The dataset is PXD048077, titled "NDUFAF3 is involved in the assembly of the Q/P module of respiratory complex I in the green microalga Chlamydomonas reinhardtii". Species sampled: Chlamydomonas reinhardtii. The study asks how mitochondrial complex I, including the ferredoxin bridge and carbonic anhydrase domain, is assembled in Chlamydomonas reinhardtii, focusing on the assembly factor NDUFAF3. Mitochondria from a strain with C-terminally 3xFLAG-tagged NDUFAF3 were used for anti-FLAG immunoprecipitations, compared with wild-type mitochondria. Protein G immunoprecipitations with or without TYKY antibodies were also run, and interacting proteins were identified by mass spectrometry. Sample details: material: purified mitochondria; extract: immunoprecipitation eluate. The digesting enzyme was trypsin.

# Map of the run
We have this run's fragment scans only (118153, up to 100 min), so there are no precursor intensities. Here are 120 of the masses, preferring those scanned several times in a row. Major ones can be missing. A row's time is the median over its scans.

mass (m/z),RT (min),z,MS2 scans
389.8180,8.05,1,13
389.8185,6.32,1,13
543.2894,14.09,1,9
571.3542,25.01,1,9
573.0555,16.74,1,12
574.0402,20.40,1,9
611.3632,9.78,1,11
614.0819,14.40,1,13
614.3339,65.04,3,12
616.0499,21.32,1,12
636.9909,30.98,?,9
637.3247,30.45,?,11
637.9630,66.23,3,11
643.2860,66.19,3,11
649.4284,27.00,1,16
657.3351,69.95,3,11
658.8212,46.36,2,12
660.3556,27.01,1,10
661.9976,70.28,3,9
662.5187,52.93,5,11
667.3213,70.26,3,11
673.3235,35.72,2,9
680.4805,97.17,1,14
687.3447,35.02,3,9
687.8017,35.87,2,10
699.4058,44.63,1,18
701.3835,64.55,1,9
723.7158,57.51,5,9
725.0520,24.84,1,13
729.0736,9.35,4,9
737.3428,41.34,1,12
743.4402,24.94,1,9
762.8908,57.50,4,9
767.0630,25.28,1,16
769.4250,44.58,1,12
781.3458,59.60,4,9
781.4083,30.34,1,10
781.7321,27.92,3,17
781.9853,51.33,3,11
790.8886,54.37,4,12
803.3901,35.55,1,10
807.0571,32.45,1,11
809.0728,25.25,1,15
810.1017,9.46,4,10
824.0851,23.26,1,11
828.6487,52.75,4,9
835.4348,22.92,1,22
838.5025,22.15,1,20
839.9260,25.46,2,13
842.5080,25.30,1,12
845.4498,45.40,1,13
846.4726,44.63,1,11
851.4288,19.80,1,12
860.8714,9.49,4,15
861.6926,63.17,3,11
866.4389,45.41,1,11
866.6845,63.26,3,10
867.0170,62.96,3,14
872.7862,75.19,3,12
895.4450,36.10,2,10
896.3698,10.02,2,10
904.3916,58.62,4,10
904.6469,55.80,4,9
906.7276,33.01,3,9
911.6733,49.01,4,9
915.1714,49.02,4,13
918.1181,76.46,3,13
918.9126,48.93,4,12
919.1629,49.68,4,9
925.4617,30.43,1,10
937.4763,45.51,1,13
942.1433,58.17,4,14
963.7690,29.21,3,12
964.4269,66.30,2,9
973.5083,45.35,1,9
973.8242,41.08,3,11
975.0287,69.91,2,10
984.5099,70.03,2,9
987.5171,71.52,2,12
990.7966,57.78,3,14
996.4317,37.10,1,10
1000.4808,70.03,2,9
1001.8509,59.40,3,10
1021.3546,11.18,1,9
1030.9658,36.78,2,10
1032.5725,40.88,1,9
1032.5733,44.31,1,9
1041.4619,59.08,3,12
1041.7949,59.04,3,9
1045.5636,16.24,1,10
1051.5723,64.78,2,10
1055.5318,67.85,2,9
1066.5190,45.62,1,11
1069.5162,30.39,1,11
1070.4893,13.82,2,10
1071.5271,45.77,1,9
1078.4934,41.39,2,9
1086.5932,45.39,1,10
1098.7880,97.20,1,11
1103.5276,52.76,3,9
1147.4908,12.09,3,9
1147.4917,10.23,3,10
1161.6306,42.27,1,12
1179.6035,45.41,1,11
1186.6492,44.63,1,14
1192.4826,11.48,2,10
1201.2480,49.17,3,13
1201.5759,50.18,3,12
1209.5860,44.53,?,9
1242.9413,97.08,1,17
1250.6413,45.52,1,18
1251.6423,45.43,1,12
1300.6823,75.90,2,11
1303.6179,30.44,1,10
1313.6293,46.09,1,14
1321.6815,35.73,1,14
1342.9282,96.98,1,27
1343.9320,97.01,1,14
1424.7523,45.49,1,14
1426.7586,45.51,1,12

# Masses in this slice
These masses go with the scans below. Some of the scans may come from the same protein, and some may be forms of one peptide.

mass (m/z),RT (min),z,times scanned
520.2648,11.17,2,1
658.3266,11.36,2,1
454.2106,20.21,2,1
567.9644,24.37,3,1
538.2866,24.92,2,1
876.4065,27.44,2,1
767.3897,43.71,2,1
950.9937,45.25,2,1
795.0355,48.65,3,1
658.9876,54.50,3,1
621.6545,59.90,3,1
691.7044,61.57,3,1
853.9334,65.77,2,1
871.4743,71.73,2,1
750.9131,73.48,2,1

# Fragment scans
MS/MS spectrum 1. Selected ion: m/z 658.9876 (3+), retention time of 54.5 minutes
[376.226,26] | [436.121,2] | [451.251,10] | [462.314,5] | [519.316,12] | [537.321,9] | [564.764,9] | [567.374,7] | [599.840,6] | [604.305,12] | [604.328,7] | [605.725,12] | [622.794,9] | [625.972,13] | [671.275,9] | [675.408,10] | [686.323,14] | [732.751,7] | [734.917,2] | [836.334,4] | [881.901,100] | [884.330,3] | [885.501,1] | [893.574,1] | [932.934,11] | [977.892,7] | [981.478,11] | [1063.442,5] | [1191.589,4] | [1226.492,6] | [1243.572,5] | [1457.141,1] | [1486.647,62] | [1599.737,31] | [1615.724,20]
Plausible peptides:
#1 IVYIDGAFDC(cam)FHPGHVK	0.90
Peaks accounted for: 537.321 is y5 | 981.478 is y8 | 1243.572 is y10 | 686.323 is y12(2+) | 1486.647 is y13 | 1599.737 is y14 | 881.901 is y15(2+) | 376.226 is b3 | 604.328 is b5

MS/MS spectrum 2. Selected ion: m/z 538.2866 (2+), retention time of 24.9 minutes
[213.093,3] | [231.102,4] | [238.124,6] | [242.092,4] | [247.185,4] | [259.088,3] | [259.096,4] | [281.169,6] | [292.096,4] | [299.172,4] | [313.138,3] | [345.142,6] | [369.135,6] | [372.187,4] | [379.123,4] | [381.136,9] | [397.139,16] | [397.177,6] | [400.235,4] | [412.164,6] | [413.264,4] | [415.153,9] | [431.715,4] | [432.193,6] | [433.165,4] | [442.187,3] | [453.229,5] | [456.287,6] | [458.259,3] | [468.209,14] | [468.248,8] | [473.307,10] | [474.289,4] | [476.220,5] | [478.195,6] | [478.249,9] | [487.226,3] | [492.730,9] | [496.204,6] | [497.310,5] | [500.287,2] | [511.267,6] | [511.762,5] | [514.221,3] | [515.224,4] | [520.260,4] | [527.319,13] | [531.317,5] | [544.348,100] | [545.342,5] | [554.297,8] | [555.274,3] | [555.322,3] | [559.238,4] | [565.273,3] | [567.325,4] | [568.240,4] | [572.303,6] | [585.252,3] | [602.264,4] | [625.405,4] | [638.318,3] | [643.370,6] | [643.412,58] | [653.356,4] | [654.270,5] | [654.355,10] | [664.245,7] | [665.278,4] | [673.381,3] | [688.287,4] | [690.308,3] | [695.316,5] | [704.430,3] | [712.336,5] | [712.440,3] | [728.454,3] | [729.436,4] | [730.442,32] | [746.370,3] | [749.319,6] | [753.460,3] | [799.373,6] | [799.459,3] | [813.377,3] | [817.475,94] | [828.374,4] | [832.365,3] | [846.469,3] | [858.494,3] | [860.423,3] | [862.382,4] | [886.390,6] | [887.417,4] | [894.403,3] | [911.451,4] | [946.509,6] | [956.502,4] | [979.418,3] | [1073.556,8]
Plausible peptides:
#1 EESSVANLVK	0.99
Peaks accounted for: 473.307 is y4 | 544.348 is y5 | 643.412 is y6 | 730.442 is y7 | 817.475 is y8 | 946.509 is y9 | 259.096 is b2 | 433.165 is b4 | 456.287 is y4-NH3 | 527.319 is y5-NH3 | 712.440 is y7-H2O | 799.459 is y8-H2O | 400.235 is y8-H2O(2+) | 415.153 is b4-H2O | 514.221 is b5-H2O | 585.252 is b6-H2O | 813.377 is b8-NH3 | 911.451 is b9-H2O | 231.102 is a2 | 299.172 is internal ANL | 372.187 is internal SVAN

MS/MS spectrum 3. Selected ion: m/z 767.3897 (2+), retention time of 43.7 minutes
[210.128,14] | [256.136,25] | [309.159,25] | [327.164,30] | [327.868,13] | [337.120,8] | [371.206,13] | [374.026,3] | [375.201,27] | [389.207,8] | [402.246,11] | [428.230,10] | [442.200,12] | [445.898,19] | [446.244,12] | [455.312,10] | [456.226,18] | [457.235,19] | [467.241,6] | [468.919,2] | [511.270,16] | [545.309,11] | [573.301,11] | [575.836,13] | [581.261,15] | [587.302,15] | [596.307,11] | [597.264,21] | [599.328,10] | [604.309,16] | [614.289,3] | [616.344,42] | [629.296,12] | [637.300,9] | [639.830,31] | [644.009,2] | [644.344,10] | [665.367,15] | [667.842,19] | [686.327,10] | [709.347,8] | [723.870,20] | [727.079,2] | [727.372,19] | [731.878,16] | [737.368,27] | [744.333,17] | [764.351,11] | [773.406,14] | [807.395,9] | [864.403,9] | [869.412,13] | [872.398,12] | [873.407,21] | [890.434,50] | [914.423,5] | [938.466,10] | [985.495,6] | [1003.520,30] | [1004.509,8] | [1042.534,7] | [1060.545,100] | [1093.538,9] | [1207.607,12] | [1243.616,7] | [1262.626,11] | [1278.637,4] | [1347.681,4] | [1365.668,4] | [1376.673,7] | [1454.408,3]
Plausible peptides:
#1 APSAFGLYLQDHSK	0.99
Peaks accounted for: 371.206 is y3 | 614.289 is y5 | 727.372 is y6 | 890.434 is y7 | 1003.520 is y8 | 1060.545 is y9 | 1207.607 is y10 | 604.309 is y10(2+) | 1278.637 is y11 | 639.830 is y11(2+) | 1365.668 is y12 | 731.878 is y13(2+) | 327.164 is b4 | 644.344 is b7 | 807.395 is b8 | 597.264 is y5-NH3 | 873.407 is y7-NH3 | 985.495 is y8-H2O | 1042.534 is y9-H2O | 1347.681 is y12-H2O | 309.159 is b4-H2O | 456.226 is b5-H2O | 616.344 is a7 | 573.301 is internal PSAFGL

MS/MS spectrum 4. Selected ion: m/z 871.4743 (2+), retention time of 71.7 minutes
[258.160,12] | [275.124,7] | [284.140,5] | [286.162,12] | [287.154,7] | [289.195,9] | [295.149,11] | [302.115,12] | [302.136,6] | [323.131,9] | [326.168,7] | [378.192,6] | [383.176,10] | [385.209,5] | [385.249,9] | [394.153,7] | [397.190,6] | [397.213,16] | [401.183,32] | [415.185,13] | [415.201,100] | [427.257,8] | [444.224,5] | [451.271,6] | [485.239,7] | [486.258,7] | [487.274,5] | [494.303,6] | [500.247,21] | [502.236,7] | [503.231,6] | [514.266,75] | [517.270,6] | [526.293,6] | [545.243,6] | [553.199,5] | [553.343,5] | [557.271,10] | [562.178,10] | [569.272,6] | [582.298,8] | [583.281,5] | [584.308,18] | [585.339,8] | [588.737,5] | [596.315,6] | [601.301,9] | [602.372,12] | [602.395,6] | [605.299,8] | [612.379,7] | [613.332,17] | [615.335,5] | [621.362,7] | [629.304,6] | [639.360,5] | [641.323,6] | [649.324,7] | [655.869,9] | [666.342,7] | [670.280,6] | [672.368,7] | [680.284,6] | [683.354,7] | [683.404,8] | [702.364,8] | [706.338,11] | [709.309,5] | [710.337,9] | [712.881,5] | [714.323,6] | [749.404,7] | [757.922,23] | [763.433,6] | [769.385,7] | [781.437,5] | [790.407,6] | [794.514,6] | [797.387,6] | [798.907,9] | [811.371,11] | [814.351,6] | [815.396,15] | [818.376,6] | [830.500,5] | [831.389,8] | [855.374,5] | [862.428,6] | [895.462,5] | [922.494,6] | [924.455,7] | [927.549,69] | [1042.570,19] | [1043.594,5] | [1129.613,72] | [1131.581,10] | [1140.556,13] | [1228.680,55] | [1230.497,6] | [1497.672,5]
Plausible peptides:
#1 LDWVVSDPEVSLLAAK	0.90
Peaks accounted for: 602.395 is y6 | 830.500 is y8 | 927.549 is y9 | 1042.570 is y10 | 1129.613 is y11 | 1228.680 is y12 | 415.201 is b3 | 514.266 is b4 | 613.332 is b5 | 815.396 is b7 | 1140.556 is b10 | 385.249 is y4-NH3 | 655.869 is y13-NH3(2+) | 397.190 is b3-H2O | 797.387 is b7-H2O | 585.339 is a5 | 302.115 is internal DW | 302.136 is internal VSD | 401.183 is internal DWV

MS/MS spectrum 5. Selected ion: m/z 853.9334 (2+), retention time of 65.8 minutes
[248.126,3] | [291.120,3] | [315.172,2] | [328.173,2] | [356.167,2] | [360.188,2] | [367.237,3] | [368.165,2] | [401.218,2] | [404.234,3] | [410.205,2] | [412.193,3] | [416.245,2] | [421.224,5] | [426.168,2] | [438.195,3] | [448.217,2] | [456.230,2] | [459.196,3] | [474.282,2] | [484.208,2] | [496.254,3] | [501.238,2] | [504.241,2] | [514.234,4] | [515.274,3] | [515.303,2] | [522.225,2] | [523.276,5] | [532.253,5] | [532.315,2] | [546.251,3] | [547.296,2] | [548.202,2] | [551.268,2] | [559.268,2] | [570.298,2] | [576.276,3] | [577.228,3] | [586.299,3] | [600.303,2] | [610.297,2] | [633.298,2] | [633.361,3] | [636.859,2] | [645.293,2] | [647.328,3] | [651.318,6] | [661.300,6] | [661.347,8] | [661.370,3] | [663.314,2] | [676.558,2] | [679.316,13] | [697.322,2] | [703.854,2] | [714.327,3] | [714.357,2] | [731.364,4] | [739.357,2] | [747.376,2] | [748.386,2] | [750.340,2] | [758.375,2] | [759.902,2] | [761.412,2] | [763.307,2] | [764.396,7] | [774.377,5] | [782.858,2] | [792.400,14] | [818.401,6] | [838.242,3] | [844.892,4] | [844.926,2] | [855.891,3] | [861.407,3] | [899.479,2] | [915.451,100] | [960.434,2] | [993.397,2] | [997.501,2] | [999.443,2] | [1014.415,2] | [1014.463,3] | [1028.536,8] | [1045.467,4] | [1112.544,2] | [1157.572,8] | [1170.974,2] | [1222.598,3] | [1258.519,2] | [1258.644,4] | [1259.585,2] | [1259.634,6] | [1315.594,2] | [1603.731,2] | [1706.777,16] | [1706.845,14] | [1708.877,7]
Plausible peptides:
#1 MGLFTELPSPSDVSAR	0.90
Peaks accounted for: 731.364 is y7 | 818.401 is y8 | 915.451 is y9 | 1028.536 is y10 | 1157.572 is y11 | 1258.644 is y12 | 759.902 is y14(2+) | 679.316 is b6 | 792.400 is b7 | 315.172 is y3-H2O | 570.298 is y11-H2O(2+) | 532.253 is b5-H2O | 661.300 is b6-H2O | 774.377 is b7-H2O | 651.318 is a6 | 844.926 is precursor-H2O(2+) | 1706.845 is precursor | 484.208 is internal PSPSD
Likely interfering peptide: GSLGGGFSSGGFSGGSFSR, 2+, precursor 854.39. Ions: 496.254 is y4 | 576.276 is b7 | 610.297 is y6 | 663.314 is b8 | 697.322 is y7 | 750.340 is b9 | 1045.467 is y11

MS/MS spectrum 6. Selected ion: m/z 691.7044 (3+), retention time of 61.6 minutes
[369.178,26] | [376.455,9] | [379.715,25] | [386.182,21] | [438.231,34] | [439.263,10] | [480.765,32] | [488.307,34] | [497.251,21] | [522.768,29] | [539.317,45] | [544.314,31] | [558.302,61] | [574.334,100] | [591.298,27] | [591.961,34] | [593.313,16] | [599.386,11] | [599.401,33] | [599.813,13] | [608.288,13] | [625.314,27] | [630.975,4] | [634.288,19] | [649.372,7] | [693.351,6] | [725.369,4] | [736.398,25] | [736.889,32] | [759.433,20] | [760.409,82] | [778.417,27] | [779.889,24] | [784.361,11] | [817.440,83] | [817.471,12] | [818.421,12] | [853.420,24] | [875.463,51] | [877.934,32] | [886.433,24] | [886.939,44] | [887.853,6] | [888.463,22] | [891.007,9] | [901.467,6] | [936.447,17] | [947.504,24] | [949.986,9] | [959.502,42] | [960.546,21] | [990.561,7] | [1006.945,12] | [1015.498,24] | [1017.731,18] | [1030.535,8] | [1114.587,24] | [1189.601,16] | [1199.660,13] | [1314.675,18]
Plausible peptides:
#1 LKPFYPEPAAAAGWSLQAR	0.99
Peaks accounted for: 574.334 is y5 | 760.409 is y6 | 817.440 is y7 | 888.463 is y8 | 959.502 is y9 | 1030.535 is y10 | 599.813 is y12(2+) | 649.372 is b5 | 875.463 is b7 | 438.231 is b7(2+) | 1114.587 is b10 | 593.313 is b11(2+) | 949.986 is b18(2+) | 591.298 is y12-NH3(2+) | 369.178 is internal EPAA | 386.182 is internal AAGW | 634.288 is internal PFYPE

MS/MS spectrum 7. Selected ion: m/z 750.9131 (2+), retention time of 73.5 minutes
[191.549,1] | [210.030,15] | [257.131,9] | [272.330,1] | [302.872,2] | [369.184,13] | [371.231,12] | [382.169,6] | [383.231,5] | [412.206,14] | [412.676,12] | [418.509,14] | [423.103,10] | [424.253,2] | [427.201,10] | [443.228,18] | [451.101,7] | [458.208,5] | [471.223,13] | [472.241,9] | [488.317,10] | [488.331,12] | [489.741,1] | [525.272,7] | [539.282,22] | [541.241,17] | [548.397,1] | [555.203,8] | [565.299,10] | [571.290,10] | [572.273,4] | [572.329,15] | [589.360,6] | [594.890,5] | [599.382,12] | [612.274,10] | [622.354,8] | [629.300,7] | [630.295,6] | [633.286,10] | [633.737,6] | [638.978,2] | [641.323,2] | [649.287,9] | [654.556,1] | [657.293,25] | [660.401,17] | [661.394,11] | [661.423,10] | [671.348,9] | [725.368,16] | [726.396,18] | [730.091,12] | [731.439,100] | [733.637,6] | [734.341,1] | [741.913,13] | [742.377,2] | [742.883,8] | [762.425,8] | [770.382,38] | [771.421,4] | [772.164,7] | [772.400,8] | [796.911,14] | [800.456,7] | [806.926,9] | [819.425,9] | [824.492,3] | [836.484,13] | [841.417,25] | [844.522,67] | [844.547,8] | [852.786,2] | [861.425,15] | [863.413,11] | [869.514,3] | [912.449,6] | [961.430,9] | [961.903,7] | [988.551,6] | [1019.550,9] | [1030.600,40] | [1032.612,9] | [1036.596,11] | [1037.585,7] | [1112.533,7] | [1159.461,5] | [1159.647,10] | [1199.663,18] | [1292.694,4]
Plausible peptides:
#1 AGAAAEWLAATSLLR	0.99
Peaks accounted for: 488.317 is y4 | 589.360 is y5 | 660.401 is y6 | 731.439 is y7 | 844.522 is y8 | 1030.600 is y9 | 1159.647 is y10 | 471.223 is b6 | 657.293 is b7 | 770.382 is b8 | 841.417 is b9 | 912.449 is b10 | 629.300 is a7 | 741.913 is precursor-H2O(2+)

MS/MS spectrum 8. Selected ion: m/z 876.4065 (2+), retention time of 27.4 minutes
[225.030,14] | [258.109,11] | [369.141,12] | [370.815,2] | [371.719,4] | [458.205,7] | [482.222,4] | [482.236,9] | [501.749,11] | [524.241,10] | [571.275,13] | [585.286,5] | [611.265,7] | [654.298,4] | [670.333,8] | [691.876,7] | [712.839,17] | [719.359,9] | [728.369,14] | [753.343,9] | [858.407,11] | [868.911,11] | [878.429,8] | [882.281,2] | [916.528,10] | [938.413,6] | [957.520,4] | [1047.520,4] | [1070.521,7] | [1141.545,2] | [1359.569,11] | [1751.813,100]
Plausible peptides:
#1 (pyro)-QEQLEAAGQSGFHNPR	0.90
Peaks accounted for: 670.333 is y5 | 1070.521 is y10 | 1141.545 is y11 | 571.275 is y11(2+) | 369.141 is b3 | 482.222 is b4 | 611.265 is b5 | 753.343 is b7 | 938.413 is b9 | 1751.813 is precursor

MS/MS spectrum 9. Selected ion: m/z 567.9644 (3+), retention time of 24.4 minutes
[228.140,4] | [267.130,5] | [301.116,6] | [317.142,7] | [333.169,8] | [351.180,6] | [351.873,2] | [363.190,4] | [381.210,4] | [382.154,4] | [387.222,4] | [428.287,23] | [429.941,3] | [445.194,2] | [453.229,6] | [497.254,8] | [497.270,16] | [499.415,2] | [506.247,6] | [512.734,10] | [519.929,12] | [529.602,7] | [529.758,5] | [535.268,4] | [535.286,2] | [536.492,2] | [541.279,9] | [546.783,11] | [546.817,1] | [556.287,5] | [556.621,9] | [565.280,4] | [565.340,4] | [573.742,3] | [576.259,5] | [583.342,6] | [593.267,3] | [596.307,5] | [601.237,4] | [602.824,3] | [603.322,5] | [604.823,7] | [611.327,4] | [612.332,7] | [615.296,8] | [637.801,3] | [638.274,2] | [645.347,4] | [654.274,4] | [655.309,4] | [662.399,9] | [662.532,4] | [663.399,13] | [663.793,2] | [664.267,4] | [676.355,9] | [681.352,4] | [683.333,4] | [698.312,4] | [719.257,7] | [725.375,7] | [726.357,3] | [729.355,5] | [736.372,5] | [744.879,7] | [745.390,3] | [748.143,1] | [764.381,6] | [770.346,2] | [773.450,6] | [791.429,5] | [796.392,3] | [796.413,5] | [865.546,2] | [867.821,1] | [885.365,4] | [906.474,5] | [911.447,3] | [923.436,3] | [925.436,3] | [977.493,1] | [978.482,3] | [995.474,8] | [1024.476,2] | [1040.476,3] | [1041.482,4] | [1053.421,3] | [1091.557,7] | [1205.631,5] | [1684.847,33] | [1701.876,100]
Plausible peptides:
#1 VNHFINADEPHPLAK	0.99
Peaks accounted for: 428.287 is y4 | 565.340 is y5 | 662.399 is y6 | 791.429 is y7 | 906.474 is y8 | 977.493 is y9 | 1091.557 is y10 | 602.824 is y11(2+) | 676.355 is y12(2+) | 744.879 is y13(2+) | 351.180 is b3 | 611.327 is b5 | 725.375 is b6 | 363.190 is b6(2+) | 796.413 is b7 | 911.447 is b8 | 1040.476 is b9 | 637.801 is b11(2+) | 387.222 is y7-H2O(2+) | 736.372 is y13-NH3(2+) | 333.169 is b3-H2O | 1701.876 is precursor | 301.116 is internal NAD | 603.322 is y11(2+) iso1

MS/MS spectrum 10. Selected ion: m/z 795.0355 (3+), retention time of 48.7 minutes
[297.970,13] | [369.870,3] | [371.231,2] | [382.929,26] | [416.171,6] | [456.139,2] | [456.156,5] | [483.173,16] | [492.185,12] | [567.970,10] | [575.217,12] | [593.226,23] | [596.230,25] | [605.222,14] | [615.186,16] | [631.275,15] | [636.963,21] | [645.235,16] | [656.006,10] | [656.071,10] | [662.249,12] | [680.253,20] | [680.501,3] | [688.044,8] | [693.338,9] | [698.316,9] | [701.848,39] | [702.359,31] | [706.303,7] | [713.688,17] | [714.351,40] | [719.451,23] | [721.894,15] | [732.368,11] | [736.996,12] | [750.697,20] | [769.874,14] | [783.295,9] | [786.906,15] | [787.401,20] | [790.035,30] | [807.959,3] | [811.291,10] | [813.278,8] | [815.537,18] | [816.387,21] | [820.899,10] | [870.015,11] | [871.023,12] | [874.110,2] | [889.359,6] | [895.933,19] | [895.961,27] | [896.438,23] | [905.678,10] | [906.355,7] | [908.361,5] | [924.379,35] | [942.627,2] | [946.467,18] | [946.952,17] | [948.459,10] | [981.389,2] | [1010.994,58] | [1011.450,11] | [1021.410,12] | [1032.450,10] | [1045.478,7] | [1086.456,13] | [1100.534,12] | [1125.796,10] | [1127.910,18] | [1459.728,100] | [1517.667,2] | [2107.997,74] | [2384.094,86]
Plausible peptides:
#1 GSMSETSMLGPVEEERYEVPR	0.90
Peaks accounted for: 701.848 is y11(2+) | 1459.728 is y12 | 786.906 is y13(2+) | 895.933 is y15(2+) | 946.467 is y16(2+) | 1010.994 is y17(2+) | 2107.997 is y18 | 492.185 is b5 | 593.226 is b6 | 680.253 is b7 | 811.291 is b8 | 924.379 is b9 | 981.389 is b10 | 693.338 is y11-NH3(2+) | 1045.478 is y18-H2O(2+) | 575.217 is b6-H2O | 662.249 is b7-H2O | 906.355 is b9-H2O | 787.401 is y13(2+) iso1 | 896.438 is y15(2+) iso1

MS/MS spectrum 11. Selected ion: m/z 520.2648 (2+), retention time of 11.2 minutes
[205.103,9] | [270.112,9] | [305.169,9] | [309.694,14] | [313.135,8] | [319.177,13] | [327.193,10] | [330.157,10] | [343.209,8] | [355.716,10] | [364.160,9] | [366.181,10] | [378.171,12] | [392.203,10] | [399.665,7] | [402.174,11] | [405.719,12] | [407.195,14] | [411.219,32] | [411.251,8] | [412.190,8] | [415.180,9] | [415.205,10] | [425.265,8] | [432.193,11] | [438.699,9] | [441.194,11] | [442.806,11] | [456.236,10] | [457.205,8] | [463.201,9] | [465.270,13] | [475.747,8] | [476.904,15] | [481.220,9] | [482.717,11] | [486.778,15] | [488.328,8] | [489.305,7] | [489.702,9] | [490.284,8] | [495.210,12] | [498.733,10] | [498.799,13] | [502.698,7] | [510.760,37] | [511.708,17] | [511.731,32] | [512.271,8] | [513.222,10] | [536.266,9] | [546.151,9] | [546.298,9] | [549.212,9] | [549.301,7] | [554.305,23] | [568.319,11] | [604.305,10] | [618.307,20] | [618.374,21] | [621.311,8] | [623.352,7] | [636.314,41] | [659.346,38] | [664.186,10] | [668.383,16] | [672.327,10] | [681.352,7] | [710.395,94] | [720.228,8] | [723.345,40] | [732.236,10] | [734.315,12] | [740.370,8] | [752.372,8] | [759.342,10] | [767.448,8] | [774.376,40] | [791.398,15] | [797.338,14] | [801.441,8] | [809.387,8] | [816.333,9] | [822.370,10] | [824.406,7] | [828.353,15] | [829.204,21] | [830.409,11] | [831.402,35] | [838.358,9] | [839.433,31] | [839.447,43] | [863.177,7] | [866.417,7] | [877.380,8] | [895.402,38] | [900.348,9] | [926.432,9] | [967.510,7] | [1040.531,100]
Plausible peptides:
#1 AEEGVEHLR	0.90
Peaks accounted for: 425.265 is y3 | 554.305 is y4 | 327.193 is y5(2+) | 710.395 is y6 | 839.433 is y7 | 411.219 is y7-H2O(2+) | 475.747 is y8-H2O(2+) | 734.315 is b7-H2O

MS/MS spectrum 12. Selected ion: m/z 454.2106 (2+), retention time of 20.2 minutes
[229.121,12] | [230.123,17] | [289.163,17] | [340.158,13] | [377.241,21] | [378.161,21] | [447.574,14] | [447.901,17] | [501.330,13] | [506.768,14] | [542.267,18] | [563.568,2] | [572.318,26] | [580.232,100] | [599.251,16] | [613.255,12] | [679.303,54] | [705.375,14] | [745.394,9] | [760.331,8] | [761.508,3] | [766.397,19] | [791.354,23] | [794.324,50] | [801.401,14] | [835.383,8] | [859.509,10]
Plausible peptides:
#1 LDVC(cam)MGGR	0.98
Peaks accounted for: 289.163 is y3 | 580.232 is y5 | 679.303 is y6 | 340.158 is y6(2+) | 794.324 is y7 | 229.121 is b2

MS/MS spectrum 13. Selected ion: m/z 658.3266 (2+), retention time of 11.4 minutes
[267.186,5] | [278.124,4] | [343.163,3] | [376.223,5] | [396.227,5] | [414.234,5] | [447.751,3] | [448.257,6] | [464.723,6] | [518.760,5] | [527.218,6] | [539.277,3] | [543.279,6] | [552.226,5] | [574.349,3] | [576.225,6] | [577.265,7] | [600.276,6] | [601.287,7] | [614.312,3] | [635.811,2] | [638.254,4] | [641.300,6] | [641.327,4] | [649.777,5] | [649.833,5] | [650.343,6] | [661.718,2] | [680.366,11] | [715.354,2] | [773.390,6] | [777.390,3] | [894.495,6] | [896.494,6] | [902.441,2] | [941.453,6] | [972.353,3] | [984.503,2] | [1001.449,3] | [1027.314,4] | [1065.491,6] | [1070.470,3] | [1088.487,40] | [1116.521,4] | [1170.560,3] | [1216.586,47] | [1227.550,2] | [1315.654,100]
Plausible peptides:
#1 VKGEEAYYTGAK	0.99
Peaks accounted for: 376.223 is y4 | 539.277 is y5 | 773.390 is y7 | 902.441 is y8 | 1088.487 is y10 | 1216.586 is y11 | 414.234 is b4 | 543.279 is b5 | 614.312 is b6 | 777.390 is b7 | 343.163 is y6-NH3(2+) | 1070.470 is y10-H2O | 600.276 is y11-NH3(2+) | 267.186 is b3-H2O | 396.227 is b4-H2O | 1315.654 is precursor | 527.218 is internal EAYY

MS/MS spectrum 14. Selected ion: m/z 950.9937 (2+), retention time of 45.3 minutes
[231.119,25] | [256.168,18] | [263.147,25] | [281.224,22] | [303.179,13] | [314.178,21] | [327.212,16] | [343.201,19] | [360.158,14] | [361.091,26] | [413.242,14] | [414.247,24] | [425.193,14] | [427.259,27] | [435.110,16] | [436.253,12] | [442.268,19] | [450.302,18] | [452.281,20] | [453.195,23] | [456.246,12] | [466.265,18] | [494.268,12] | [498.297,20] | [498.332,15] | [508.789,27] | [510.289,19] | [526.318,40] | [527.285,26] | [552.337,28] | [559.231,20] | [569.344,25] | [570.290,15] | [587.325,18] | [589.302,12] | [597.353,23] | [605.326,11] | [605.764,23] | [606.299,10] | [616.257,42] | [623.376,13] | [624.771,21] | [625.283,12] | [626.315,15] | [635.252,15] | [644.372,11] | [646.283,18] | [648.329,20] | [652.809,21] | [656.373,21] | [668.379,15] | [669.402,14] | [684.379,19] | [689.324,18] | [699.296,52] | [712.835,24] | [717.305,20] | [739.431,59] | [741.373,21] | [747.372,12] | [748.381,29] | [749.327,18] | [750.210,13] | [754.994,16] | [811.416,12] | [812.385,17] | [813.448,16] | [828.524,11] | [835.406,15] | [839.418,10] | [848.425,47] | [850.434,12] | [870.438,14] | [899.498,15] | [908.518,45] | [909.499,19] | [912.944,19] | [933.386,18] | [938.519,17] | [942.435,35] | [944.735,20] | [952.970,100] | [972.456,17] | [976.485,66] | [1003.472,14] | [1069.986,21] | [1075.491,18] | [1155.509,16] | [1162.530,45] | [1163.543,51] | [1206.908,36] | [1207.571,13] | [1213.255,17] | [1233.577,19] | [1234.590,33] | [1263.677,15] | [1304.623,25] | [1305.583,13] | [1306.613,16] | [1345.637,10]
Plausible peptides:
#1 VLEALAAAGEGATSAASGAAGR	0.90
Peaks accounted for: 303.179 is y3 | 589.302 is y7 | 747.372 is y9 | 848.425 is y10 | 976.485 is y12 | 1162.530 is y14 | 1233.577 is y15 | 1304.623 is y16 | 652.809 is y16(2+) | 413.242 is b4 | 526.318 is b5 | 597.353 is b6 | 739.431 is b8 | 1163.543 is y14 iso1

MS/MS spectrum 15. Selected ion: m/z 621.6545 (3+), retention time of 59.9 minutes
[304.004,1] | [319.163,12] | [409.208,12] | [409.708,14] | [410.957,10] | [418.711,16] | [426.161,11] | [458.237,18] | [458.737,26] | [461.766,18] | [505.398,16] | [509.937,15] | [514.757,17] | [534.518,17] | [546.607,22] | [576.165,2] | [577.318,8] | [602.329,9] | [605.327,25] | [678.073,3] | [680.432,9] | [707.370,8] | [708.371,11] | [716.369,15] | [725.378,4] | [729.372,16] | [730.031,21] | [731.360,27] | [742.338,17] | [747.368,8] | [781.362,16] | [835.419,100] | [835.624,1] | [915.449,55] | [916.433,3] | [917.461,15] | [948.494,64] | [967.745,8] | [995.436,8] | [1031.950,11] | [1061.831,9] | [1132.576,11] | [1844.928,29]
Relative to scan 5, this peptide measures about 156.09 Da heavier. Shared peaks include that scan's y7 and y9. Moved by the same mass: scan 5's b6 to 835.419 (b7 here), b7 to 948.494 (b8 here).
Plausible peptides:
#1 RMGLFTELPSPSDVSAR	0.90
Peaks accounted for: 731.360 is y7 | 409.708 is y8(2+) | 915.449 is y9 | 458.237 is y9(2+) | 605.327 is b5 | 835.419 is b7 | 948.494 is b8 | 1132.576 is b10 | 409.208 is b7-H2O(2+) | 514.757 is b9-NH3(2+)

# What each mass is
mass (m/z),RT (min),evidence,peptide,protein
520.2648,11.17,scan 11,AEEGVEHLR,AAA+ ATPase domain-containing protein (A0A2K3CZG9)
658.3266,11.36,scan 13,VKGEEAYYTGAK,ECT
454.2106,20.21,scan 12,LDVC(cam)MGGR,AAA+ ATPase domain-containing protein (A0A2K3CZG9)
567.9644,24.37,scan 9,VNHFINADEPHPLAK,ECT
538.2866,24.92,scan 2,EESSVANLVK,Uncharacterized protein (A0A2K3E0I6)
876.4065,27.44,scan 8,(pyro)-QEQLEAAGQSGFHNPR,Uncharacterized protein (A0A2K3DVI2)
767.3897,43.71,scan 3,APSAFGLYLQDHSK,HMG box domain-containing protein (A0A2K3CP12)
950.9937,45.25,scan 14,VLEALAAAGEGATSAASGAAGR,Uncharacterized protein (A0A2K3DVI2)
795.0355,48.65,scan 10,GSMSETSMLGPVEEERYEVPR,ECT
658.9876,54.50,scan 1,IVYIDGAFDC(cam)FHPGHVK,ECT
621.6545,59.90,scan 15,RMGLFTELPSPSDVSAR,ECT
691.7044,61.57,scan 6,LKPFYPEPAAAAGWSLQAR,Uncharacterized protein (A0A2K3E0I6)
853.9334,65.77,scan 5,MGLFTELPSPSDVSAR,ECT
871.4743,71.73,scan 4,LDWVVSDPEVSLLAAK,Uncharacterized protein (A8JDK1)
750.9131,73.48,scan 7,AGAAAEWLAATSLLR,Uncharacterized protein (A0A2K3DVI2)

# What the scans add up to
- Scans 1, 5, 9, 10, 13 and 15: 6 peptides of ethanolamine-phosphate cytidylyltransferase (ECT, Q84JV7). These scans cover residues 212-226, 277-293, 368-405 and 426-437 of its 443 residues.
- Scans 2 and 6: 2 peptides of Uncharacterized protein (CHLRE_02g079800v5, A0A2K3E0I6). These scans cover residues 27-36 and 57-75 of its 150 residues.
- Scans 7, 8 and 14: 3 peptides of Uncharacterized protein (CHLRE_03g148300v5, A0A2K3DVI2). These scans cover residues 256-270, 549-570 and 813-828 of its 960 residues.
- Scans 11 and 12: 2 peptides of AAA+ ATPase domain-containing protein (CHLRE_13g568400v5, A0A2K3CZG9). These scans cover residues 36-44 and 564-571 of its 702 residues.